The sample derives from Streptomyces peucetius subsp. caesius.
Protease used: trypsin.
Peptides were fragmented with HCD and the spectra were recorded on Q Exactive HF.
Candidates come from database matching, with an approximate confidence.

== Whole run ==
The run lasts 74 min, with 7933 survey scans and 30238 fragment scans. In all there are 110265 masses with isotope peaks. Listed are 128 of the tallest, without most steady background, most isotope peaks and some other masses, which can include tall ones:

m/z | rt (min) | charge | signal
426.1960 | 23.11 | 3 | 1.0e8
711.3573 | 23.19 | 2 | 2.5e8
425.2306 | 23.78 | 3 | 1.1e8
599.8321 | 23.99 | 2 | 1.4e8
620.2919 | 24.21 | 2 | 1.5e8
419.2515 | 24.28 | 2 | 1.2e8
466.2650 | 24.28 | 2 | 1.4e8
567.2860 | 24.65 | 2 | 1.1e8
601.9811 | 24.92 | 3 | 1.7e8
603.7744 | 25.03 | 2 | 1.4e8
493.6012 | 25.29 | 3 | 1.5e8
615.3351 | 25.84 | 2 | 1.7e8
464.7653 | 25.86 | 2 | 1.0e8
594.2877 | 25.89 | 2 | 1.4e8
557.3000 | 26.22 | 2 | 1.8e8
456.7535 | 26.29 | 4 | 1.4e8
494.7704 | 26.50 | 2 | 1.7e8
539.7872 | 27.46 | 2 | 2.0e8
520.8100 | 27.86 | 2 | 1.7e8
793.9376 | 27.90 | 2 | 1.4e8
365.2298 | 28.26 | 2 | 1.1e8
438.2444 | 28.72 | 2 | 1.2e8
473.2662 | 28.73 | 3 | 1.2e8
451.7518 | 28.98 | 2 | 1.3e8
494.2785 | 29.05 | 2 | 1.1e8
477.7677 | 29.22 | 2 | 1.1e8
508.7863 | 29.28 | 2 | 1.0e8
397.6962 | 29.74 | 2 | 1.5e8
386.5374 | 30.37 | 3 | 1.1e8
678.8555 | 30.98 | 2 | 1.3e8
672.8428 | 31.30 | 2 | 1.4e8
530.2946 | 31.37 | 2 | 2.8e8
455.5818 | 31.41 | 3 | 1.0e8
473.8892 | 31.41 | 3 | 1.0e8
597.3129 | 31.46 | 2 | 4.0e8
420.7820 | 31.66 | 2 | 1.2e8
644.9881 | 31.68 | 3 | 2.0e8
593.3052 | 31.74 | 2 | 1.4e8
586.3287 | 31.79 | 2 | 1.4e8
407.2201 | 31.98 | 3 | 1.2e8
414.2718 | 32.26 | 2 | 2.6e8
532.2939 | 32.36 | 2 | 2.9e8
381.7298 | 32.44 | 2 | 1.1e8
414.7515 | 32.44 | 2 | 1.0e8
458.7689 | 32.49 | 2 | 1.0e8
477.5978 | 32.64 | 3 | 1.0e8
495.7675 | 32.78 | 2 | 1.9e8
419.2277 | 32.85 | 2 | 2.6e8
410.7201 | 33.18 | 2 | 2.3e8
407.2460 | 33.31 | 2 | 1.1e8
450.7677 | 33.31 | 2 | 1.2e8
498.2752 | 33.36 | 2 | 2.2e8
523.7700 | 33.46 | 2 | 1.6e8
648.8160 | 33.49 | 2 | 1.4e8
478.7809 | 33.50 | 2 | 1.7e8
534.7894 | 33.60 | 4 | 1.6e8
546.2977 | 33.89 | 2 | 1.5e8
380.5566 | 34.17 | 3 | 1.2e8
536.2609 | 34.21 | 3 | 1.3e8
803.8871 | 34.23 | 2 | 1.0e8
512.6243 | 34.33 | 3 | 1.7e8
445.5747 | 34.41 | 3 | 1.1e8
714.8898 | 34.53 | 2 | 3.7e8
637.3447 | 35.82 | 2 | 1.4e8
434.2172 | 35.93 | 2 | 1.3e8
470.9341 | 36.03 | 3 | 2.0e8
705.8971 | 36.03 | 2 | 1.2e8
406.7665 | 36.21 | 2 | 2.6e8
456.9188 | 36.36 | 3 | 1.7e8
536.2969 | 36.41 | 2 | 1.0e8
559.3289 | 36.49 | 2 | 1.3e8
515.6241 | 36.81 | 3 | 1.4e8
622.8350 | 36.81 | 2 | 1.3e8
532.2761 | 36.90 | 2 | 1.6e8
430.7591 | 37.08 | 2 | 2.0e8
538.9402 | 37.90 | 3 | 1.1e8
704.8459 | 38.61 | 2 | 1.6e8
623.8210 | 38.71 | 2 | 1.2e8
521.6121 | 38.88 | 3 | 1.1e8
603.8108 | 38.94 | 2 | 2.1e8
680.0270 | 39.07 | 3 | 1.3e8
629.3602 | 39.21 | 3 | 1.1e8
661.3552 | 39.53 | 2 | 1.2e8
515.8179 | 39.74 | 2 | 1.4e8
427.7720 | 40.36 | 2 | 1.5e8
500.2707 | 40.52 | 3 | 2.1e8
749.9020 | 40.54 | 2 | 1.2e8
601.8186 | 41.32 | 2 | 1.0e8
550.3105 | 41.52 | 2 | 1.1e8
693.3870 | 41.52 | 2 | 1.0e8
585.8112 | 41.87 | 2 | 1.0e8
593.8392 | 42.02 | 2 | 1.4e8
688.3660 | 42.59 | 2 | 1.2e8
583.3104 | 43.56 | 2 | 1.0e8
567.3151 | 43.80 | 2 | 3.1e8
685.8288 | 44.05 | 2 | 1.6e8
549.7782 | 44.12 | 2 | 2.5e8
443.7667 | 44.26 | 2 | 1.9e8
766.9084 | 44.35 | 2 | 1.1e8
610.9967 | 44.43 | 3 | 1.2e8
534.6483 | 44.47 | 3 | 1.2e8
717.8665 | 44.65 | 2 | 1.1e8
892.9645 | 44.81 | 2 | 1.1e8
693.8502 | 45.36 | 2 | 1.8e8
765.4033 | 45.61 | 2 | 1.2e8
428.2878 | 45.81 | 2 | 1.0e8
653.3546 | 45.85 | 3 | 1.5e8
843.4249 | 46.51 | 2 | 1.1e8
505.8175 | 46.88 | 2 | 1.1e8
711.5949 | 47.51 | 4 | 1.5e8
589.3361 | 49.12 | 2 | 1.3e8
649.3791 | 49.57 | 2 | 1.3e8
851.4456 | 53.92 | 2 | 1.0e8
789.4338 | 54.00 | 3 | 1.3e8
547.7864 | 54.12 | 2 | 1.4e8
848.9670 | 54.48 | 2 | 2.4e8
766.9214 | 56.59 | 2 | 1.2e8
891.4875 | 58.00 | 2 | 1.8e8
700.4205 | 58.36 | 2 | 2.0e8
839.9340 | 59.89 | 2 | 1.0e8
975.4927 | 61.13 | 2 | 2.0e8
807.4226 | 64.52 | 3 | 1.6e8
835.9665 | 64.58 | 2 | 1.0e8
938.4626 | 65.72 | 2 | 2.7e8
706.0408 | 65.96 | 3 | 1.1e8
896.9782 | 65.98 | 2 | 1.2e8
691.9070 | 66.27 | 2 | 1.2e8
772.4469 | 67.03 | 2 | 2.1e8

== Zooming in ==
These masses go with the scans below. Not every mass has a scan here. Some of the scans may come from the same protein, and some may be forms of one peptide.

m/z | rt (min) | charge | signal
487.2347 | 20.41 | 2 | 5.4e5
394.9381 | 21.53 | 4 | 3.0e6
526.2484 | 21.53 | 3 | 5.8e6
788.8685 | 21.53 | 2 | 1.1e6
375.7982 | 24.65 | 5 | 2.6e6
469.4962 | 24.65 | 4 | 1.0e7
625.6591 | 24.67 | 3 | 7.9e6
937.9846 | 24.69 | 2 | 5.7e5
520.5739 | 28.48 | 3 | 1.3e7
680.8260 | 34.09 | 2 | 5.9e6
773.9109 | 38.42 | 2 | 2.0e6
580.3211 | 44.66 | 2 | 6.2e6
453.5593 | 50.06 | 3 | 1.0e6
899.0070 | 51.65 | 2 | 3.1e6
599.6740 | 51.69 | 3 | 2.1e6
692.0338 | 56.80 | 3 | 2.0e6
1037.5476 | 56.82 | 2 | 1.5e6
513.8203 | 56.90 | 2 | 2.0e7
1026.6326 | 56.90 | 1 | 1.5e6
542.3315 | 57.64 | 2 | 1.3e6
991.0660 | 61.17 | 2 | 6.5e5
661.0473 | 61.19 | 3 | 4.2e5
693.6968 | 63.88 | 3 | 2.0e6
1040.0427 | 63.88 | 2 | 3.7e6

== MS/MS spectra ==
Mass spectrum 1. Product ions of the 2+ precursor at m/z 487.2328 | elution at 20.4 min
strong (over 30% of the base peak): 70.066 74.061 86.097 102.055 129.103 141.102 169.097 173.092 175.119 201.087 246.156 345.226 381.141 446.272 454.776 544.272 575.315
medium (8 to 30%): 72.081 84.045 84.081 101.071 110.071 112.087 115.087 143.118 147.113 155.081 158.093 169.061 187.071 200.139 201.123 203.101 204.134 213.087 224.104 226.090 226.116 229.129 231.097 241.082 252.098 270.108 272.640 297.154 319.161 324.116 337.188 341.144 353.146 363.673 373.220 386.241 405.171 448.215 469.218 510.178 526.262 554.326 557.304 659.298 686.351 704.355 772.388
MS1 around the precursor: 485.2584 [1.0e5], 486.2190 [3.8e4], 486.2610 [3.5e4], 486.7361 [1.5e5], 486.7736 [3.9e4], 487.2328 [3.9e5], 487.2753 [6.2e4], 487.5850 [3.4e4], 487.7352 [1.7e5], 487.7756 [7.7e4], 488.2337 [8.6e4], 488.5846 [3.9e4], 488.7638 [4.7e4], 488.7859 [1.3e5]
Assigned peaks: 446.27 y_4, 175.12 y_1, 246.16 y_2, 381.14 b_4-H2O, 575.32 y_5, 102.06 imm. E, 345.23 y_3, 74.06 imm. T, 84.05 a_1, 686.35 y_6-H2O, 557.30 y_5-H2O, 169.06 b_2, 101.07 imm. Q, 229.13 y_2-NH3, 270.11 b_3, 72.08 imm. V, 158.09 y_1-NH3, 112.09 imm. R-NH3, 252.10 b_3-H2O, 510.18 b_5-H2O, 704.36 y_6
Call: (pyro)-QGTEETVAR - 0.99
From: Insulinase family protein (OGH68_27900, A0ABY6IIH3)

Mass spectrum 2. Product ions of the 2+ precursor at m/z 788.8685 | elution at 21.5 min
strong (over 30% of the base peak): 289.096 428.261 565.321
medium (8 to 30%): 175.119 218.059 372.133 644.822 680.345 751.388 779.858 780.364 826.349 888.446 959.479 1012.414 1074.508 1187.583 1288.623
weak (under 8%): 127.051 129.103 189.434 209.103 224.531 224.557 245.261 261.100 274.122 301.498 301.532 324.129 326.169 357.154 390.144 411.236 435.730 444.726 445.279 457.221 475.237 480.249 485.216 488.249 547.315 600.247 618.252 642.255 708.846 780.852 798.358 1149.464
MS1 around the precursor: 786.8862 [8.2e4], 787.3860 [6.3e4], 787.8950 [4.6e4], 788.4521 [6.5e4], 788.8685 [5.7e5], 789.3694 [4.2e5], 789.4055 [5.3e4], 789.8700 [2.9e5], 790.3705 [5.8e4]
Assigned peaks: 565.32 y_5, 428.26 y_4, 289.10 b_3, 959.48 y_9, 1074.51 y_10, 888.45 y_8, 751.39 y_7, 218.06 b_2, 372.13 b_4-H2O, 780.36 prec-NH3++, 175.12 y_1, 680.35 y_6, 1012.41 b_10, 1187.58 y_11, 779.86 prec-H2O++, 644.82 y_12++, 826.35 b_8, 1288.62 y_12, 1149.46 b_11, 390.14 b_4, 618.25 b_6, 209.10 internal AH, 444.73 y_8++, 480.25 y_9++, 485.22 b_5-H2O, 798.36 a_8, 324.13 internal DAH, 600.25 b_6-H2O, 411.24 y_4-NH3, 708.85 y_14++, 261.10 a_3
Call: C(cam)GATLDAHADHPGVR - 0.99
From: Insulinase family protein (OGH68_27900, A0ABY6IIH3)

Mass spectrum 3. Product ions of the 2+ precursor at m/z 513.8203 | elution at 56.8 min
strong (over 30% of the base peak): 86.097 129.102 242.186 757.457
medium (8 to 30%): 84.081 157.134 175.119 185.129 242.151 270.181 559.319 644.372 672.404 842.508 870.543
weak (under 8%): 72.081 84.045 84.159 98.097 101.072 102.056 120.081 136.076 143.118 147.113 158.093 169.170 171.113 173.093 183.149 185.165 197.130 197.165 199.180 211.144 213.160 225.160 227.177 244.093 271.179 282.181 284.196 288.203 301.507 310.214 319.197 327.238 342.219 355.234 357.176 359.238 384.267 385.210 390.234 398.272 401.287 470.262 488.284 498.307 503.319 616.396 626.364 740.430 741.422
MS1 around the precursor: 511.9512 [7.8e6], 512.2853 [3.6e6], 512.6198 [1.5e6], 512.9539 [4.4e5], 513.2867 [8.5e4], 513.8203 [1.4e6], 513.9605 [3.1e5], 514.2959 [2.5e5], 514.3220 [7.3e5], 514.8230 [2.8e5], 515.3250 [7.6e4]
Assigned peaks: 86.10 imm. L/I, 157.13 a_2, 175.12 y_1, 559.32 y_5, 842.51 y_8, 672.40 y_6, 242.15 b_3, 185.13 b_2, 102.06 imm. E, 271.18 y_2-NH3, 327.24 a_4, 288.20 y_2, 488.28 y_4, 359.24 y_3, 84.05 imm. E-H2O, 284.20 internal LGL, 158.09 y_1-NH3, 355.23 b_4, 385.21 internal LAEA
Call: ALGLLAEALR - 0.99
From: Insulinase family protein (OGH68_27900, A0ABY6IIH3)

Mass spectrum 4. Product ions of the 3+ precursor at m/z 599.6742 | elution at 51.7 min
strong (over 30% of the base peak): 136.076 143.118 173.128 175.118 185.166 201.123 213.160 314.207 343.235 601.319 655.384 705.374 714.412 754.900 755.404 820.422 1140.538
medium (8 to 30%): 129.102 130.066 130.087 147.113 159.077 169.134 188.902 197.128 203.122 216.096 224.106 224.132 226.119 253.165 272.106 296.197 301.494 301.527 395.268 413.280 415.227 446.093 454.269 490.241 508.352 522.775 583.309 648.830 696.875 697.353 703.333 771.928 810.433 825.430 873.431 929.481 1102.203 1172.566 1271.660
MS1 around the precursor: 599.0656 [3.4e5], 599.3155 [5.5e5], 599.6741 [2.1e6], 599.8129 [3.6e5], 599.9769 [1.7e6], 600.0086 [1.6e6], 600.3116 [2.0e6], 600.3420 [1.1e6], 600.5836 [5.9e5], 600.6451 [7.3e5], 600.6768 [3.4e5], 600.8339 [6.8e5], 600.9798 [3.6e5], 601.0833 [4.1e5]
Assigned peaks: 185.17 a_2, 343.24 y_3, 714.41 y_6, 213.16 b_2, 314.21 b_3, 601.32 y_5, 129.10 y_1-H2O, 395.27 b_4-H2O, 147.11 y_1, 296.20 b_3-H2O, 929.48 y_8, 454.27 y_4-H2O, 825.43 y_7-NH3, 1172.57 y_11, 413.28 b_4, 1271.66 y_12, 508.35 b_5-H2O, 583.31 y_5-H2O, 130.09 y_1-NH3
Call: LVTVLVGDASQIEEPVK - 0.99
From: Insulinase family protein (OGH68_27900, A0ABY6IIH3)

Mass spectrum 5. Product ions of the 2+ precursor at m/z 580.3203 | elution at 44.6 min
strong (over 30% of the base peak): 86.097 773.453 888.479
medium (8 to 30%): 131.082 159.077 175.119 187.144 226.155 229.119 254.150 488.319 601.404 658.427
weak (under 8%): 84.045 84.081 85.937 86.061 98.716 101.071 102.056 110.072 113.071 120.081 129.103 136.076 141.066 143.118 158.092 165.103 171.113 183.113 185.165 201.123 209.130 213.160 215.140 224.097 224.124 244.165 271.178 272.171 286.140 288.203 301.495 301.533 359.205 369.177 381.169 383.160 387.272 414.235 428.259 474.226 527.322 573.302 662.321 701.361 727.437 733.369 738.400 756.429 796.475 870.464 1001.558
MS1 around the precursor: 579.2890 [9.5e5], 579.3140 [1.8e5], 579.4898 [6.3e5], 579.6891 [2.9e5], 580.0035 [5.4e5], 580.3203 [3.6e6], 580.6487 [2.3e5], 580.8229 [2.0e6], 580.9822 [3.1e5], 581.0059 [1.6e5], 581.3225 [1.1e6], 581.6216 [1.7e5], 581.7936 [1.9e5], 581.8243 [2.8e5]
Assigned peaks: 86.10 imm. L/I, 773.45 y_7, 888.48 y_8, 658.43 y_6, 254.15 b_3-H2O, 488.32 y_4, 175.12 y_1, 159.08 b_2, 131.08 a_2, 601.40 y_5, 187.14 internal TL-CO, 229.12 internal LD, 185.17 internal VL-CO, 141.07 b_2-H2O, 201.12 internal TV, 288.20 y_2, 183.11 internal TV-H2O, 870.46 y_8-H2O, 143.12 internal GL-CO, 1001.56 y_9, 387.27 y_3, 171.11 internal GL, 756.43 y_7-NH3, 213.16 internal VL, 369.18 b_4-H2O, 215.14 internal TL, 271.18 y_2-NH3, 158.09 y_1-NH3, 286.14 internal N(deam)GL, 244.17 a_3
Call: GTLDN(deam)GLTVLR - 0.99
From: Insulinase family protein (OGH68_27900, A0ABY6IIH3)

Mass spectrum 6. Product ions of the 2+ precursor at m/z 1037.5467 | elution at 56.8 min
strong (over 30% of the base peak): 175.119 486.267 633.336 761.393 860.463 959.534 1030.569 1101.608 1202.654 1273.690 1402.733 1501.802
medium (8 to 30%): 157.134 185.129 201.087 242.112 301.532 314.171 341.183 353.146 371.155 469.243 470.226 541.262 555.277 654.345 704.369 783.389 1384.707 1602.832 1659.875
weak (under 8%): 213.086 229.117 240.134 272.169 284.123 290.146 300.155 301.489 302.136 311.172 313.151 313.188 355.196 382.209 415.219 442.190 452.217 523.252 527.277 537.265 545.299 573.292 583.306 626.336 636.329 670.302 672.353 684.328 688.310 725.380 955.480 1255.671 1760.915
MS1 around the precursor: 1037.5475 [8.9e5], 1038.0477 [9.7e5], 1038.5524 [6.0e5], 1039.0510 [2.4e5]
Assigned peaks: 1402.73 y_14, 860.46 y_8, 1202.65 y_12, 486.27 y_4, 1273.69 y_13, 175.12 y_1, 761.39 y_7, 1030.57 y_10, 1101.61 y_11, 1501.80 y_15, 959.53 y_9, 633.34 y_5, 185.13 b_2, 654.35 b_7-H2O, 555.28 b_6-H2O, 157.13 a_2, 1659.88 y_17, 469.24 y_4-NH3, 783.39 b_8-H2O, 314.17 b_3, 201.09 internal AE, 704.37 y_6, 300.16 internal VEA, 672.35 b_7, 284.12 internal AET-H2O, 415.22 b_4, 573.29 b_6, 1760.92 y_18, 1255.67 y_13-H2O, 302.14 internal AET, 229.12 internal VE, 955.48 b_10-H2O, 290.15 y_2
Call: LAETGTVEATAAVVGAFPVDR - 0.99
From: Insulinase family protein (OGH68_27900, A0ABY6IIH3)

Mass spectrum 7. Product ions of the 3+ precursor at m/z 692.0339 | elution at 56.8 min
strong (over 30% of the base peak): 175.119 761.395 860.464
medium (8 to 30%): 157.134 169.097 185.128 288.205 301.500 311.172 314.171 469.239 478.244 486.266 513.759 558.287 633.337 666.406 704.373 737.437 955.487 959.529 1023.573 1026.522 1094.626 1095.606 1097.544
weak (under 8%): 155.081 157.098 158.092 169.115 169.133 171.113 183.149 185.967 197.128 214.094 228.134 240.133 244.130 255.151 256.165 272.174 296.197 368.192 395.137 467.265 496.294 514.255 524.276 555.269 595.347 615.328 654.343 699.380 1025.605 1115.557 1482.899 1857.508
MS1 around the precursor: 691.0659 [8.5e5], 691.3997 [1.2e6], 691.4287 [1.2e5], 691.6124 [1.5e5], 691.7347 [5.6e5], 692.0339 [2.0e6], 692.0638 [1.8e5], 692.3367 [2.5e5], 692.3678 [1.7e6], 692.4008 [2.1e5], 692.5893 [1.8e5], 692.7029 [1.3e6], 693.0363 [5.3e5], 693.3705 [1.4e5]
The same neutral mass as scan 6, in a different charge state and at about the same time. Recurring here: that scan's b_3, y_1, y_4, y_5, y_6, y_7, y_8 and y_9.
Assigned peaks: 761.40 y_7, 860.46 y_8, 175.12 y_1, 486.27 y_4, 633.34 y_5, 185.13 b_2, 704.37 y_6, 469.24 y_4-NH3, 959.53 y_9, 157.13 a_2, 1097.54 b_12-H2O, 314.17 b_3, 615.33 y_5-H2O, 169.13 internal PV-CO, 157.10 internal VG, 228.13 internal VGA, 654.34 b_7-H2O, 1115.56 b_12, 197.13 internal PV, 244.13 internal ATA, 171.11 internal AV, 158.09 y_1-NH3, 256.17 internal VVG
Call: LAETGTVEATAAVVGAFPVDR - 0.90
From: Insulinase family protein (OGH68_27900, A0ABY6IIH3)

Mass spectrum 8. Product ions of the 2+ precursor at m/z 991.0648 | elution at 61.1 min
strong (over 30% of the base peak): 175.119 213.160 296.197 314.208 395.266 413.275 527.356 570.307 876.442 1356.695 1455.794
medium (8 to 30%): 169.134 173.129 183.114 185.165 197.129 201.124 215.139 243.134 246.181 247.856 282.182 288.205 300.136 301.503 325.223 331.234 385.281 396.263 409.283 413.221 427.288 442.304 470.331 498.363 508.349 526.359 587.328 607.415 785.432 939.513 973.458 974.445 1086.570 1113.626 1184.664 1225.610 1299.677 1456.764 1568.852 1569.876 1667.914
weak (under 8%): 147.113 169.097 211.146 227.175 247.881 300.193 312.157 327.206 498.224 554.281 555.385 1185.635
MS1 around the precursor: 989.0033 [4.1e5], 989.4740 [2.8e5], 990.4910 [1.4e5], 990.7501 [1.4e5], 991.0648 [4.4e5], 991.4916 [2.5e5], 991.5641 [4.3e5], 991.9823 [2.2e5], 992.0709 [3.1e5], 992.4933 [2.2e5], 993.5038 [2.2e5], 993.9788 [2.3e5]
Compared with scan 4, this peptide measures about 184.11 Da heavier. The peaks in common include that scan's b_2, b_3 and b_4. Shifted by that mass: that scan's y_1 to 331.23 (y_3 here), y_3 to 527.36 (y_5 here), y_5 to 785.43 (y_7 here), y_11 to 1356.70 (y_13 here), y_12 to 1455.79 (y_14 here).
Assigned peaks: 296.20 b_3-H2O, 314.21 b_3, 1356.70 y_13, 395.27 b_4-H2O, 213.16 b_2, 527.36 y_5, 413.28 b_4, 1455.79 y_14, 185.17 a_2, 197.13 internal PV, 508.35 b_5-H2O, 396.26 internal PVKA, 243.13 internal IE, 201.12 internal VT, 325.22 internal PVK, 1568.85 y_15, 331.23 y_3, 215.14 internal IE-CO, 173.13 internal VT-CO, 526.36 b_5, 183.11 internal VT-H2O, 785.43 y_7, 1184.66 y_11, 169.13 internal PV-CO, 282.18 internal VTV-H2O, 498.36 a_5, 1113.63 y_10, 385.28 a_4, 1667.91 y_16, 1299.68 y_12, 607.42 b_6-H2O, 300.19 internal VTV
Call: LVTVLVGDASQIEEPVKAL - 0.99
From: Insulinase family protein (OGH68_27900, A0ABY6IIH3)

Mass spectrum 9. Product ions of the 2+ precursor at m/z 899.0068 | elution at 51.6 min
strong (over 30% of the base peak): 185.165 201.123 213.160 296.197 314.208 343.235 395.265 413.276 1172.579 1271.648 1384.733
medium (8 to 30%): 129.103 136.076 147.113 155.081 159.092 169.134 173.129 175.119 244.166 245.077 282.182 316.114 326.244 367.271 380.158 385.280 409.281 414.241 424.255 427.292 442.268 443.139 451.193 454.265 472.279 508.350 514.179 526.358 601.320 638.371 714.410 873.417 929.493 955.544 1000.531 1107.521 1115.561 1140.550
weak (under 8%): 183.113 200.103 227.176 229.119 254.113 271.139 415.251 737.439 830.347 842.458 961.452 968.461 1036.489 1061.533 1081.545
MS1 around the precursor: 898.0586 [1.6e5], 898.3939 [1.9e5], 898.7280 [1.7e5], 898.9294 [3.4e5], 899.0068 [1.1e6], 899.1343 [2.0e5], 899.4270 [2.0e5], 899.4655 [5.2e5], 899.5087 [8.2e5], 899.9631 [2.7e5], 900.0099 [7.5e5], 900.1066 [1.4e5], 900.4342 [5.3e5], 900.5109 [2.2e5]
Same neutral mass as scan 4, in a different charge state and at about the same time. Recurring here: that scan's b_4, y_1, y_3, y_5, y_6, y_8, y_11 and y_12.
Assigned peaks: 1172.58 y_11, 296.20 b_3-H2O, 314.21 b_3, 1271.65 y_12, 395.27 b_4-H2O, 213.16 b_2, 185.17 a_2, 343.24 y_3, 201.12 internal VT, 413.28 b_4, 1384.73 y_13, 508.35 b_5-H2O, 173.13 internal VT-CO, 1000.53 y_9, 454.27 y_4-H2O, 1115.56 y_10, 929.49 y_8, 472.28 y_4, 601.32 y_5, 147.11 y_1, 526.36 b_5, 129.10 y_1-H2O, 714.41 y_6, 385.28 a_4, 955.54 b_10, 183.11 internal VT-H2O, 842.46 y_7
Call: LVTVLVGDASQIEEPVK - 0.99
From: Insulinase family protein (OGH68_27900, A0ABY6IIH3)

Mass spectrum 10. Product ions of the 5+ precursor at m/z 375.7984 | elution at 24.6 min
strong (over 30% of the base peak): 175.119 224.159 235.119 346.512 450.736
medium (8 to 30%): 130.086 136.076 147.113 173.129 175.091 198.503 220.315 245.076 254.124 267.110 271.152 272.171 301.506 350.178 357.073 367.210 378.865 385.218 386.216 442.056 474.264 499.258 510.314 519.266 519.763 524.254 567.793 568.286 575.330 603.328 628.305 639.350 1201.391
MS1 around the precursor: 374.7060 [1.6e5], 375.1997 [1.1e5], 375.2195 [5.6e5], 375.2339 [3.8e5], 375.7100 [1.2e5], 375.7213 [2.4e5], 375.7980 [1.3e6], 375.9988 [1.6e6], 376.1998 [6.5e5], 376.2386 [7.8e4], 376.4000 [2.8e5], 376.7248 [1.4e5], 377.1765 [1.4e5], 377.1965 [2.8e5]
Assigned peaks: 175.12 y_1, 450.74 y_8++, 346.51 y_9+++, 235.12 internal PH, 378.87 y_10+++, 386.22 y_7++, 130.09 y_3+++, 385.22 internal RLD, 519.27 y_9++, 499.26 b_4, 567.79 y_10++, 628.31 b_5, 254.12 b_2-NH3, 267.11 internal HE, 367.21 b_3-NH3, 245.08 internal DE, 271.15 b_2
Call: NRLDEIPHETANPGRR - 0.99
From: Insulinase family protein (OGH68_27900, A0ABY6IIH3)

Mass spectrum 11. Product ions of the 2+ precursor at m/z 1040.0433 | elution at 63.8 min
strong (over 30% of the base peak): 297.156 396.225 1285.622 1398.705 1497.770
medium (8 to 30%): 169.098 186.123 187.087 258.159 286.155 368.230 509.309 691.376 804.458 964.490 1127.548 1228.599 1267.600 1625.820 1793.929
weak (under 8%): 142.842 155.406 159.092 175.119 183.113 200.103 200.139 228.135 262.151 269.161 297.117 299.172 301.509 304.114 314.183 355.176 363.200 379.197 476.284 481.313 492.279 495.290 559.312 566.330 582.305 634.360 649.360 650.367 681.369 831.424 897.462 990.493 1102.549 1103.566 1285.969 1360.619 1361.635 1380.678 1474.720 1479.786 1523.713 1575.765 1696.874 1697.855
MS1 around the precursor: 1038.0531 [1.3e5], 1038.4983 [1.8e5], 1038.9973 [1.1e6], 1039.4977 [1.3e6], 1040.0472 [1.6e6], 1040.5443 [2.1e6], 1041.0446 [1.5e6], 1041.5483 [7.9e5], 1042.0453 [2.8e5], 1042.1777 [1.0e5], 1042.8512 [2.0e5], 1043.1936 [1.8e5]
Assigned peaks: 1285.62 y_12, 297.16 internal PAQ, 1398.71 y_13, 396.23 internal PAQV, 1497.77 y_14, 1127.55 y_10, 1228.60 y_11, 286.16 b_2, 964.49 y_9, 691.38 y_7, 509.31 internal PAQVL, 1793.93 y_17, 169.10 internal PA, 1625.82 y_15, 258.16 a_2, 804.46 y_8, 1267.60 y_12-H2O, 228.14 internal QV, 175.12 y_1, 262.15 y_2, 363.20 y_3, 299.17 internal AQV, 582.31 b_5, 159.09 imm. W, 476.28 y_4, 897.46 y_17++, 681.37 b_6, 200.14 internal QV-CO, 1696.87 y_16, 200.10 internal AQ, 355.18 internal WPA, 566.33 internal PAQVLG
Call: VWPAQVLGTYC(cam)LGGTLTSR - 0.99
From: Insulinase family protein (OGH68_27900, A0ABY6IIH3)

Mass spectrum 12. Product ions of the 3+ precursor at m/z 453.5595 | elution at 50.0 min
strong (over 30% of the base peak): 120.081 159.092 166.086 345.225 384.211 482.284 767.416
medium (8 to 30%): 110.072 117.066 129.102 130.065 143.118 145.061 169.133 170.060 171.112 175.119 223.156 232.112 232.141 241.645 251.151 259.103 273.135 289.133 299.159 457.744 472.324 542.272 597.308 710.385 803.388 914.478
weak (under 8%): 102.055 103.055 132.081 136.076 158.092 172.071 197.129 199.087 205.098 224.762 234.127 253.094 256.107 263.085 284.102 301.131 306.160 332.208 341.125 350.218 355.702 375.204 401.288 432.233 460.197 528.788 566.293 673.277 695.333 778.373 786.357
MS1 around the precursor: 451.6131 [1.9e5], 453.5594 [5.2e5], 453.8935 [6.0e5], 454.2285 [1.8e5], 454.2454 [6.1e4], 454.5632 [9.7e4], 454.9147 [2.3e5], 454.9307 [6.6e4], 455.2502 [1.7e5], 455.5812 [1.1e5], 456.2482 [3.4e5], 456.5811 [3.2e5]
Assigned peaks: 120.08 imm. F, 767.42 y_7, 482.28 y_4, 159.09 imm. W, 384.21 y_7++, 345.23 y_3, 110.07 imm. H, 597.31 y_5, 175.12 y_1, 232.14 y_2, 145.06 b_2, 117.07 a_2, 457.74 y_8++, 143.12 internal GL-CO, 914.48 y_8, 542.27 y_9-NH3++, 251.15 internal HL, 241.65 y_4++, 273.14 internal NW-CO, 259.10 b_3, 299.16 y_5++, 171.11 internal GL, 223.16 internal HL-CO, 158.09 y_1-NH3, 172.07 internal GN, 355.70 y_6++, 375.20 y_7-H2O++, 301.13 internal NW, 253.09 internal DH, 205.10 internal FG
Call: SGNWFGLDHLGR - 0.99

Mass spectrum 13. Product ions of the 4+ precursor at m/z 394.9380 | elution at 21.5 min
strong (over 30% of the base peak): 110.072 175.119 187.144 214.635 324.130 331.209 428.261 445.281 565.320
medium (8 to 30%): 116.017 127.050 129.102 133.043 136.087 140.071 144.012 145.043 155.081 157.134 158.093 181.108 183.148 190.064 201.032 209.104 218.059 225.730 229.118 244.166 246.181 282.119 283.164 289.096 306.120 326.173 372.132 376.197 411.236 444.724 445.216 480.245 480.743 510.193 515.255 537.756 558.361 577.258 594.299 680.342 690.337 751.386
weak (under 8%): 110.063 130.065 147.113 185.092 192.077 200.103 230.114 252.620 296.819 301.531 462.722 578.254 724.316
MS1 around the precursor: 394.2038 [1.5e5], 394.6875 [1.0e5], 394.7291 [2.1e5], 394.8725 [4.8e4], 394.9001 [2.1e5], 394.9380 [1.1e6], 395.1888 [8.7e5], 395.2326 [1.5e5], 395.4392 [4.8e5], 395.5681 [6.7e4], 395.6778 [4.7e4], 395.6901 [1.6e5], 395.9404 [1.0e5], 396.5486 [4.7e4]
The same neutral mass as scan 2, in a different charge state and at about the same time. The peaks in common include that scan's b_3, y_1, y_4, y_5, y_6, y_7, y_8++ and y_9++.
Assigned peaks: 110.07 imm. H, 428.26 y_4, 214.64 y_4++, 331.21 y_3, 565.32 y_5, 175.12 y_1, 324.13 internal DAH, 209.10 internal AH, 133.04 a_1, 751.39 y_7, 444.72 y_8++, 537.76 y_10++, 289.10 b_3, 218.06 b_2, 158.09 y_1-NH3, 594.30 y_11++, 680.34 y_6, 480.74 y_9++ isotope, 190.06 a_2, 155.08 internal PG, 229.12 internal LD, 181.11 internal AH-CO, 283.16 y_5++, 480.25 y_9++, 411.24 y_4-NH3, 376.20 y_7++, 372.13 b_4-H2O, 296.82 y_8+++, 230.11 internal GAT
Call: C(cam)GATLDAHADHPGVR - 0.99
From: Insulinase family protein (OGH68_27900, A0ABY6IIH3)

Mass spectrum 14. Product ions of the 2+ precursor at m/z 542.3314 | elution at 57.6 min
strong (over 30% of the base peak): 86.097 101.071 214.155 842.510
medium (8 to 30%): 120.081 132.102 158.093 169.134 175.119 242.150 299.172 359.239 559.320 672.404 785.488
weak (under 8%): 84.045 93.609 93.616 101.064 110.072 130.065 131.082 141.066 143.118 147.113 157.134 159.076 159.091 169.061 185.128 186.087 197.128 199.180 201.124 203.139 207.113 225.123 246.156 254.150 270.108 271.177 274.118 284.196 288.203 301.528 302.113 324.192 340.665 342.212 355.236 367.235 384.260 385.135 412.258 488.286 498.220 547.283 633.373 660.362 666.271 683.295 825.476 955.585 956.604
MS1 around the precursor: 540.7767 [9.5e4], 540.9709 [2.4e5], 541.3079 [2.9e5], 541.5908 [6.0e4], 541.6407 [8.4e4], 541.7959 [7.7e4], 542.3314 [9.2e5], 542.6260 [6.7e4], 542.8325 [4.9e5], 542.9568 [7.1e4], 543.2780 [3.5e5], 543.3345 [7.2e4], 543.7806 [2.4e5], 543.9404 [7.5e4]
Relative to scan 3, the neutral mass is about 57.02 Da heavier. The peaks in common include that scan's y_1, y_2, y_3, y_4, y_5, y_6 and y_8. Moved by the same mass: that scan's b_2 to 242.15, b_3 to 299.17, b_4 to 412.26.
Assigned peaks: 214.16 a_2, 86.10 imm. L/I, 842.51 y_8, 101.07 a_1, 299.17 b_3, 672.40 y_6, 242.15 b_2, 559.32 y_5, 175.12 y_1, 158.09 y_1-NH3, 359.24 y_3, 785.49 y_7, 488.29 y_4, 412.26 b_4, 157.13 internal LA-CO, 284.20 internal LGL, 384.26 a_4, 185.13 internal LA, 825.48 y_8-NH3, 84.05 imm. E-H2O, 288.20 y_2, 355.24 internal GLLA, 342.21 y_3-NH3, 271.18 a_3
Call: (cam)-ALGLLAEALR - 0.70
From: Insulinase family protein (OGH68_27900, A0ABY6IIH3), if the peptide is right

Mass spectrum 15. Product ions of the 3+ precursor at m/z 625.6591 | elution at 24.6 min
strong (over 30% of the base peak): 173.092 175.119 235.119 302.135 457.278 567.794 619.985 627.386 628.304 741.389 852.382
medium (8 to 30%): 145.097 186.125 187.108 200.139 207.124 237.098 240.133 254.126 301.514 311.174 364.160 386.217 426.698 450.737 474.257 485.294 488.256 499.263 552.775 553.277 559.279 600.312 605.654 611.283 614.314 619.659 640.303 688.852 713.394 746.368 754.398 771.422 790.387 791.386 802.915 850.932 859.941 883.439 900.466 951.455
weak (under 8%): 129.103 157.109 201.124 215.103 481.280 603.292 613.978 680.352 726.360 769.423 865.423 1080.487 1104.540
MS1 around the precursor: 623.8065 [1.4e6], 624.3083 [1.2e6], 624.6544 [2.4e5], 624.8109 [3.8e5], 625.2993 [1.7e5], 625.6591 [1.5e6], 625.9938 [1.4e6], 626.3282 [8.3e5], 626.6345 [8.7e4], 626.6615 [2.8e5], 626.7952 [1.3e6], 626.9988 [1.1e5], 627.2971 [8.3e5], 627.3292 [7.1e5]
Same neutral mass as scan 10, at another charge and at about the same time. The peaks in common include that scan's b_4, b_5, y_1, y_7++, y_8++ and y_10++.
Assigned peaks: 175.12 y_1, 741.39 b_6, 628.30 b_5, 302.14 internal ETA, 173.09 internal TA, 619.99 prec-NH3+++, 567.79 y_10++, 235.12 internal PH, 499.26 b_4, 145.10 internal TA-CO, 386.22 y_7++, 485.29 y_4, 688.85 y_12++, 254.13 b_2-NH3, 746.37 y_13++, 207.12 internal PH-CO, 619.66 prec-H2O+++, 883.44 y_8-NH3, 771.42 y_7, 713.39 a_6, 488.26 b_8++, 900.47 y_8, 802.92 y_14++, 600.31 a_5, 754.40 y_7-NH3, 553.28 b_9++ isotope, 611.28 b_5-NH3, 559.28 y_10-NH3++, 850.93 b_15++, 552.78 b_9++, 364.16 internal PHE, 450.74 y_8++, 1104.54 b_9, 157.11 y_1-H2O
Call: NRLDEIPHETANPGRR - 0.99
From: Insulinase family protein (OGH68_27900, A0ABY6IIH3)

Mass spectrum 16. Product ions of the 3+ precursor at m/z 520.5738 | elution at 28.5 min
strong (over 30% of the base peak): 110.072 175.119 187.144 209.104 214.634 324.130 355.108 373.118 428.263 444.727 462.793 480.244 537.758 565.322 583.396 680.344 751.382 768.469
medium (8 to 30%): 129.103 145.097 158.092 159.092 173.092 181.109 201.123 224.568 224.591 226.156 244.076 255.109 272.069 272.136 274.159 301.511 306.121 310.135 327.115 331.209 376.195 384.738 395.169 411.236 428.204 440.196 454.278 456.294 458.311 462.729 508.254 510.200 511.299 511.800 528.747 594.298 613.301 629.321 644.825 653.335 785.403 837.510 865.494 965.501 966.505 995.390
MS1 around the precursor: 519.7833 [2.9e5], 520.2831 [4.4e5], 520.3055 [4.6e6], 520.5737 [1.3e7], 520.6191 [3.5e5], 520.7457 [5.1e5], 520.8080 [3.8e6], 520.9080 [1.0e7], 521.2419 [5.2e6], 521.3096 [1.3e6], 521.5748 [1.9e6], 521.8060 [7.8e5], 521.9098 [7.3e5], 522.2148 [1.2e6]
Relative to scan 2, this peptide measures about 17.02 Da lighter. Shared peaks include scan 2's y_1, y_4, y_5, y_6, y_7, y_8++, y_9++ and y_12++. Shifted by that mass: that scan's b_3 to 272.07, b_4 to 373.12, b_10 to 995.39.
Assigned peaks: 428.26 y_4, 110.07 imm. H, 565.32 y_5, 175.12 y_1, 537.76 y_10++, 444.73 y_8++, 751.38 y_7, 355.11 b_4-H2O, 324.13 internal DAH, 480.24 y_9++, 209.10 internal AH, 373.12 b_4, 680.34 y_6, 214.63 y_4++, 272.07 b_3, 594.30 y_11++, 331.21 y_3, 376.20 y_7++, 181.11 internal AH-CO, 411.24 y_4-NH3, 173.09 internal AT, 995.39 b_10, 395.17 internal DAHA, 644.83 y_12++, 528.75 y_10-H2O++, 158.09 y_1-NH3, 244.08 a_3, 145.10 internal AT-CO
Call: C(pyrocam)GATLDAHADHPGVR - 0.70
From: Insulinase family protein (OGH68_27900, A0ABY6IIH3), if the peptide is right

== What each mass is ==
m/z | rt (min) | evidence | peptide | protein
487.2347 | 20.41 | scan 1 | (pyro)-QGTEETVAR | Insulinase family protein (A0ABY6IIH3)
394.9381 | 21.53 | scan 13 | C(cam)GATLDAHADHPGVR | Insulinase family protein (A0ABY6IIH3)
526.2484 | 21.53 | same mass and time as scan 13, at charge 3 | C(cam)GATLDAHADHPGVR | Insulinase family protein (A0ABY6IIH3)
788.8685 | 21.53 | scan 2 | C(cam)GATLDAHADHPGVR | Insulinase family protein (A0ABY6IIH3)
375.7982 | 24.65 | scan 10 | NRLDEIPHETANPGRR | Insulinase family protein (A0ABY6IIH3)
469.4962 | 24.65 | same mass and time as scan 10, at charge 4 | NRLDEIPHETANPGRR | Insulinase family protein (A0ABY6IIH3)
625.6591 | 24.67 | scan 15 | NRLDEIPHETANPGRR | Insulinase family protein (A0ABY6IIH3)
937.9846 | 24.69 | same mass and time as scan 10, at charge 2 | NRLDEIPHETANPGRR | Insulinase family protein (A0ABY6IIH3)
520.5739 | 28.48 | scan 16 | C(pyrocam)GATLDAHADHPGVR (uncertain) | Insulinase family protein (A0ABY6IIH3), if the peptide is right
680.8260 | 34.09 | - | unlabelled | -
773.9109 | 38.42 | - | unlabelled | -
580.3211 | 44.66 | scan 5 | GTLDN(deam)GLTVLR | Insulinase family protein (A0ABY6IIH3)
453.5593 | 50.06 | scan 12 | SGNWFGLDHLGR | -
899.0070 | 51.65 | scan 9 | LVTVLVGDASQIEEPVK | Insulinase family protein (A0ABY6IIH3)
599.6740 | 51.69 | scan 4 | LVTVLVGDASQIEEPVK | Insulinase family protein (A0ABY6IIH3)
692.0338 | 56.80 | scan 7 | LAETGTVEATAAVVGAFPVDR | Insulinase family protein (A0ABY6IIH3)
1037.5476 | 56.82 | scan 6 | LAETGTVEATAAVVGAFPVDR | Insulinase family protein (A0ABY6IIH3)
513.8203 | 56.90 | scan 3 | ALGLLAEALR | Insulinase family protein (A0ABY6IIH3)
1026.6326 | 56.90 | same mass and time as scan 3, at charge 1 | ALGLLAEALR | Insulinase family protein (A0ABY6IIH3)
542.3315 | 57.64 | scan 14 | (cam)-ALGLLAEALR (uncertain) | Insulinase family protein (A0ABY6IIH3), if the peptide is right
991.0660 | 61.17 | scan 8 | LVTVLVGDASQIEEPVKAL | Insulinase family protein (A0ABY6IIH3)
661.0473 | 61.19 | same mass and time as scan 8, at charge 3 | LVTVLVGDASQIEEPVKAL | Insulinase family protein (A0ABY6IIH3)
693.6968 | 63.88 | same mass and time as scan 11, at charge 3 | VWPAQVLGTYC(cam)LGGTLTSR | Insulinase family protein (A0ABY6IIH3)
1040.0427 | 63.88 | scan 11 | VWPAQVLGTYC(cam)LGGTLTSR | Insulinase family protein (A0ABY6IIH3)

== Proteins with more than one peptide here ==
- Scans 1, 2, 3, 4, 5, 6, 7, 8, 9, 10, 11, 13 and 15: 9 peptides of Insulinase family protein (OGH68_27900, A0ABY6IIH3). These scans cover residues 23-33, 89-103, 116-125, 140-155, 176-184, 274-292 and 406-445 of its 455 residues. Scans 14 and 16 may belong here too.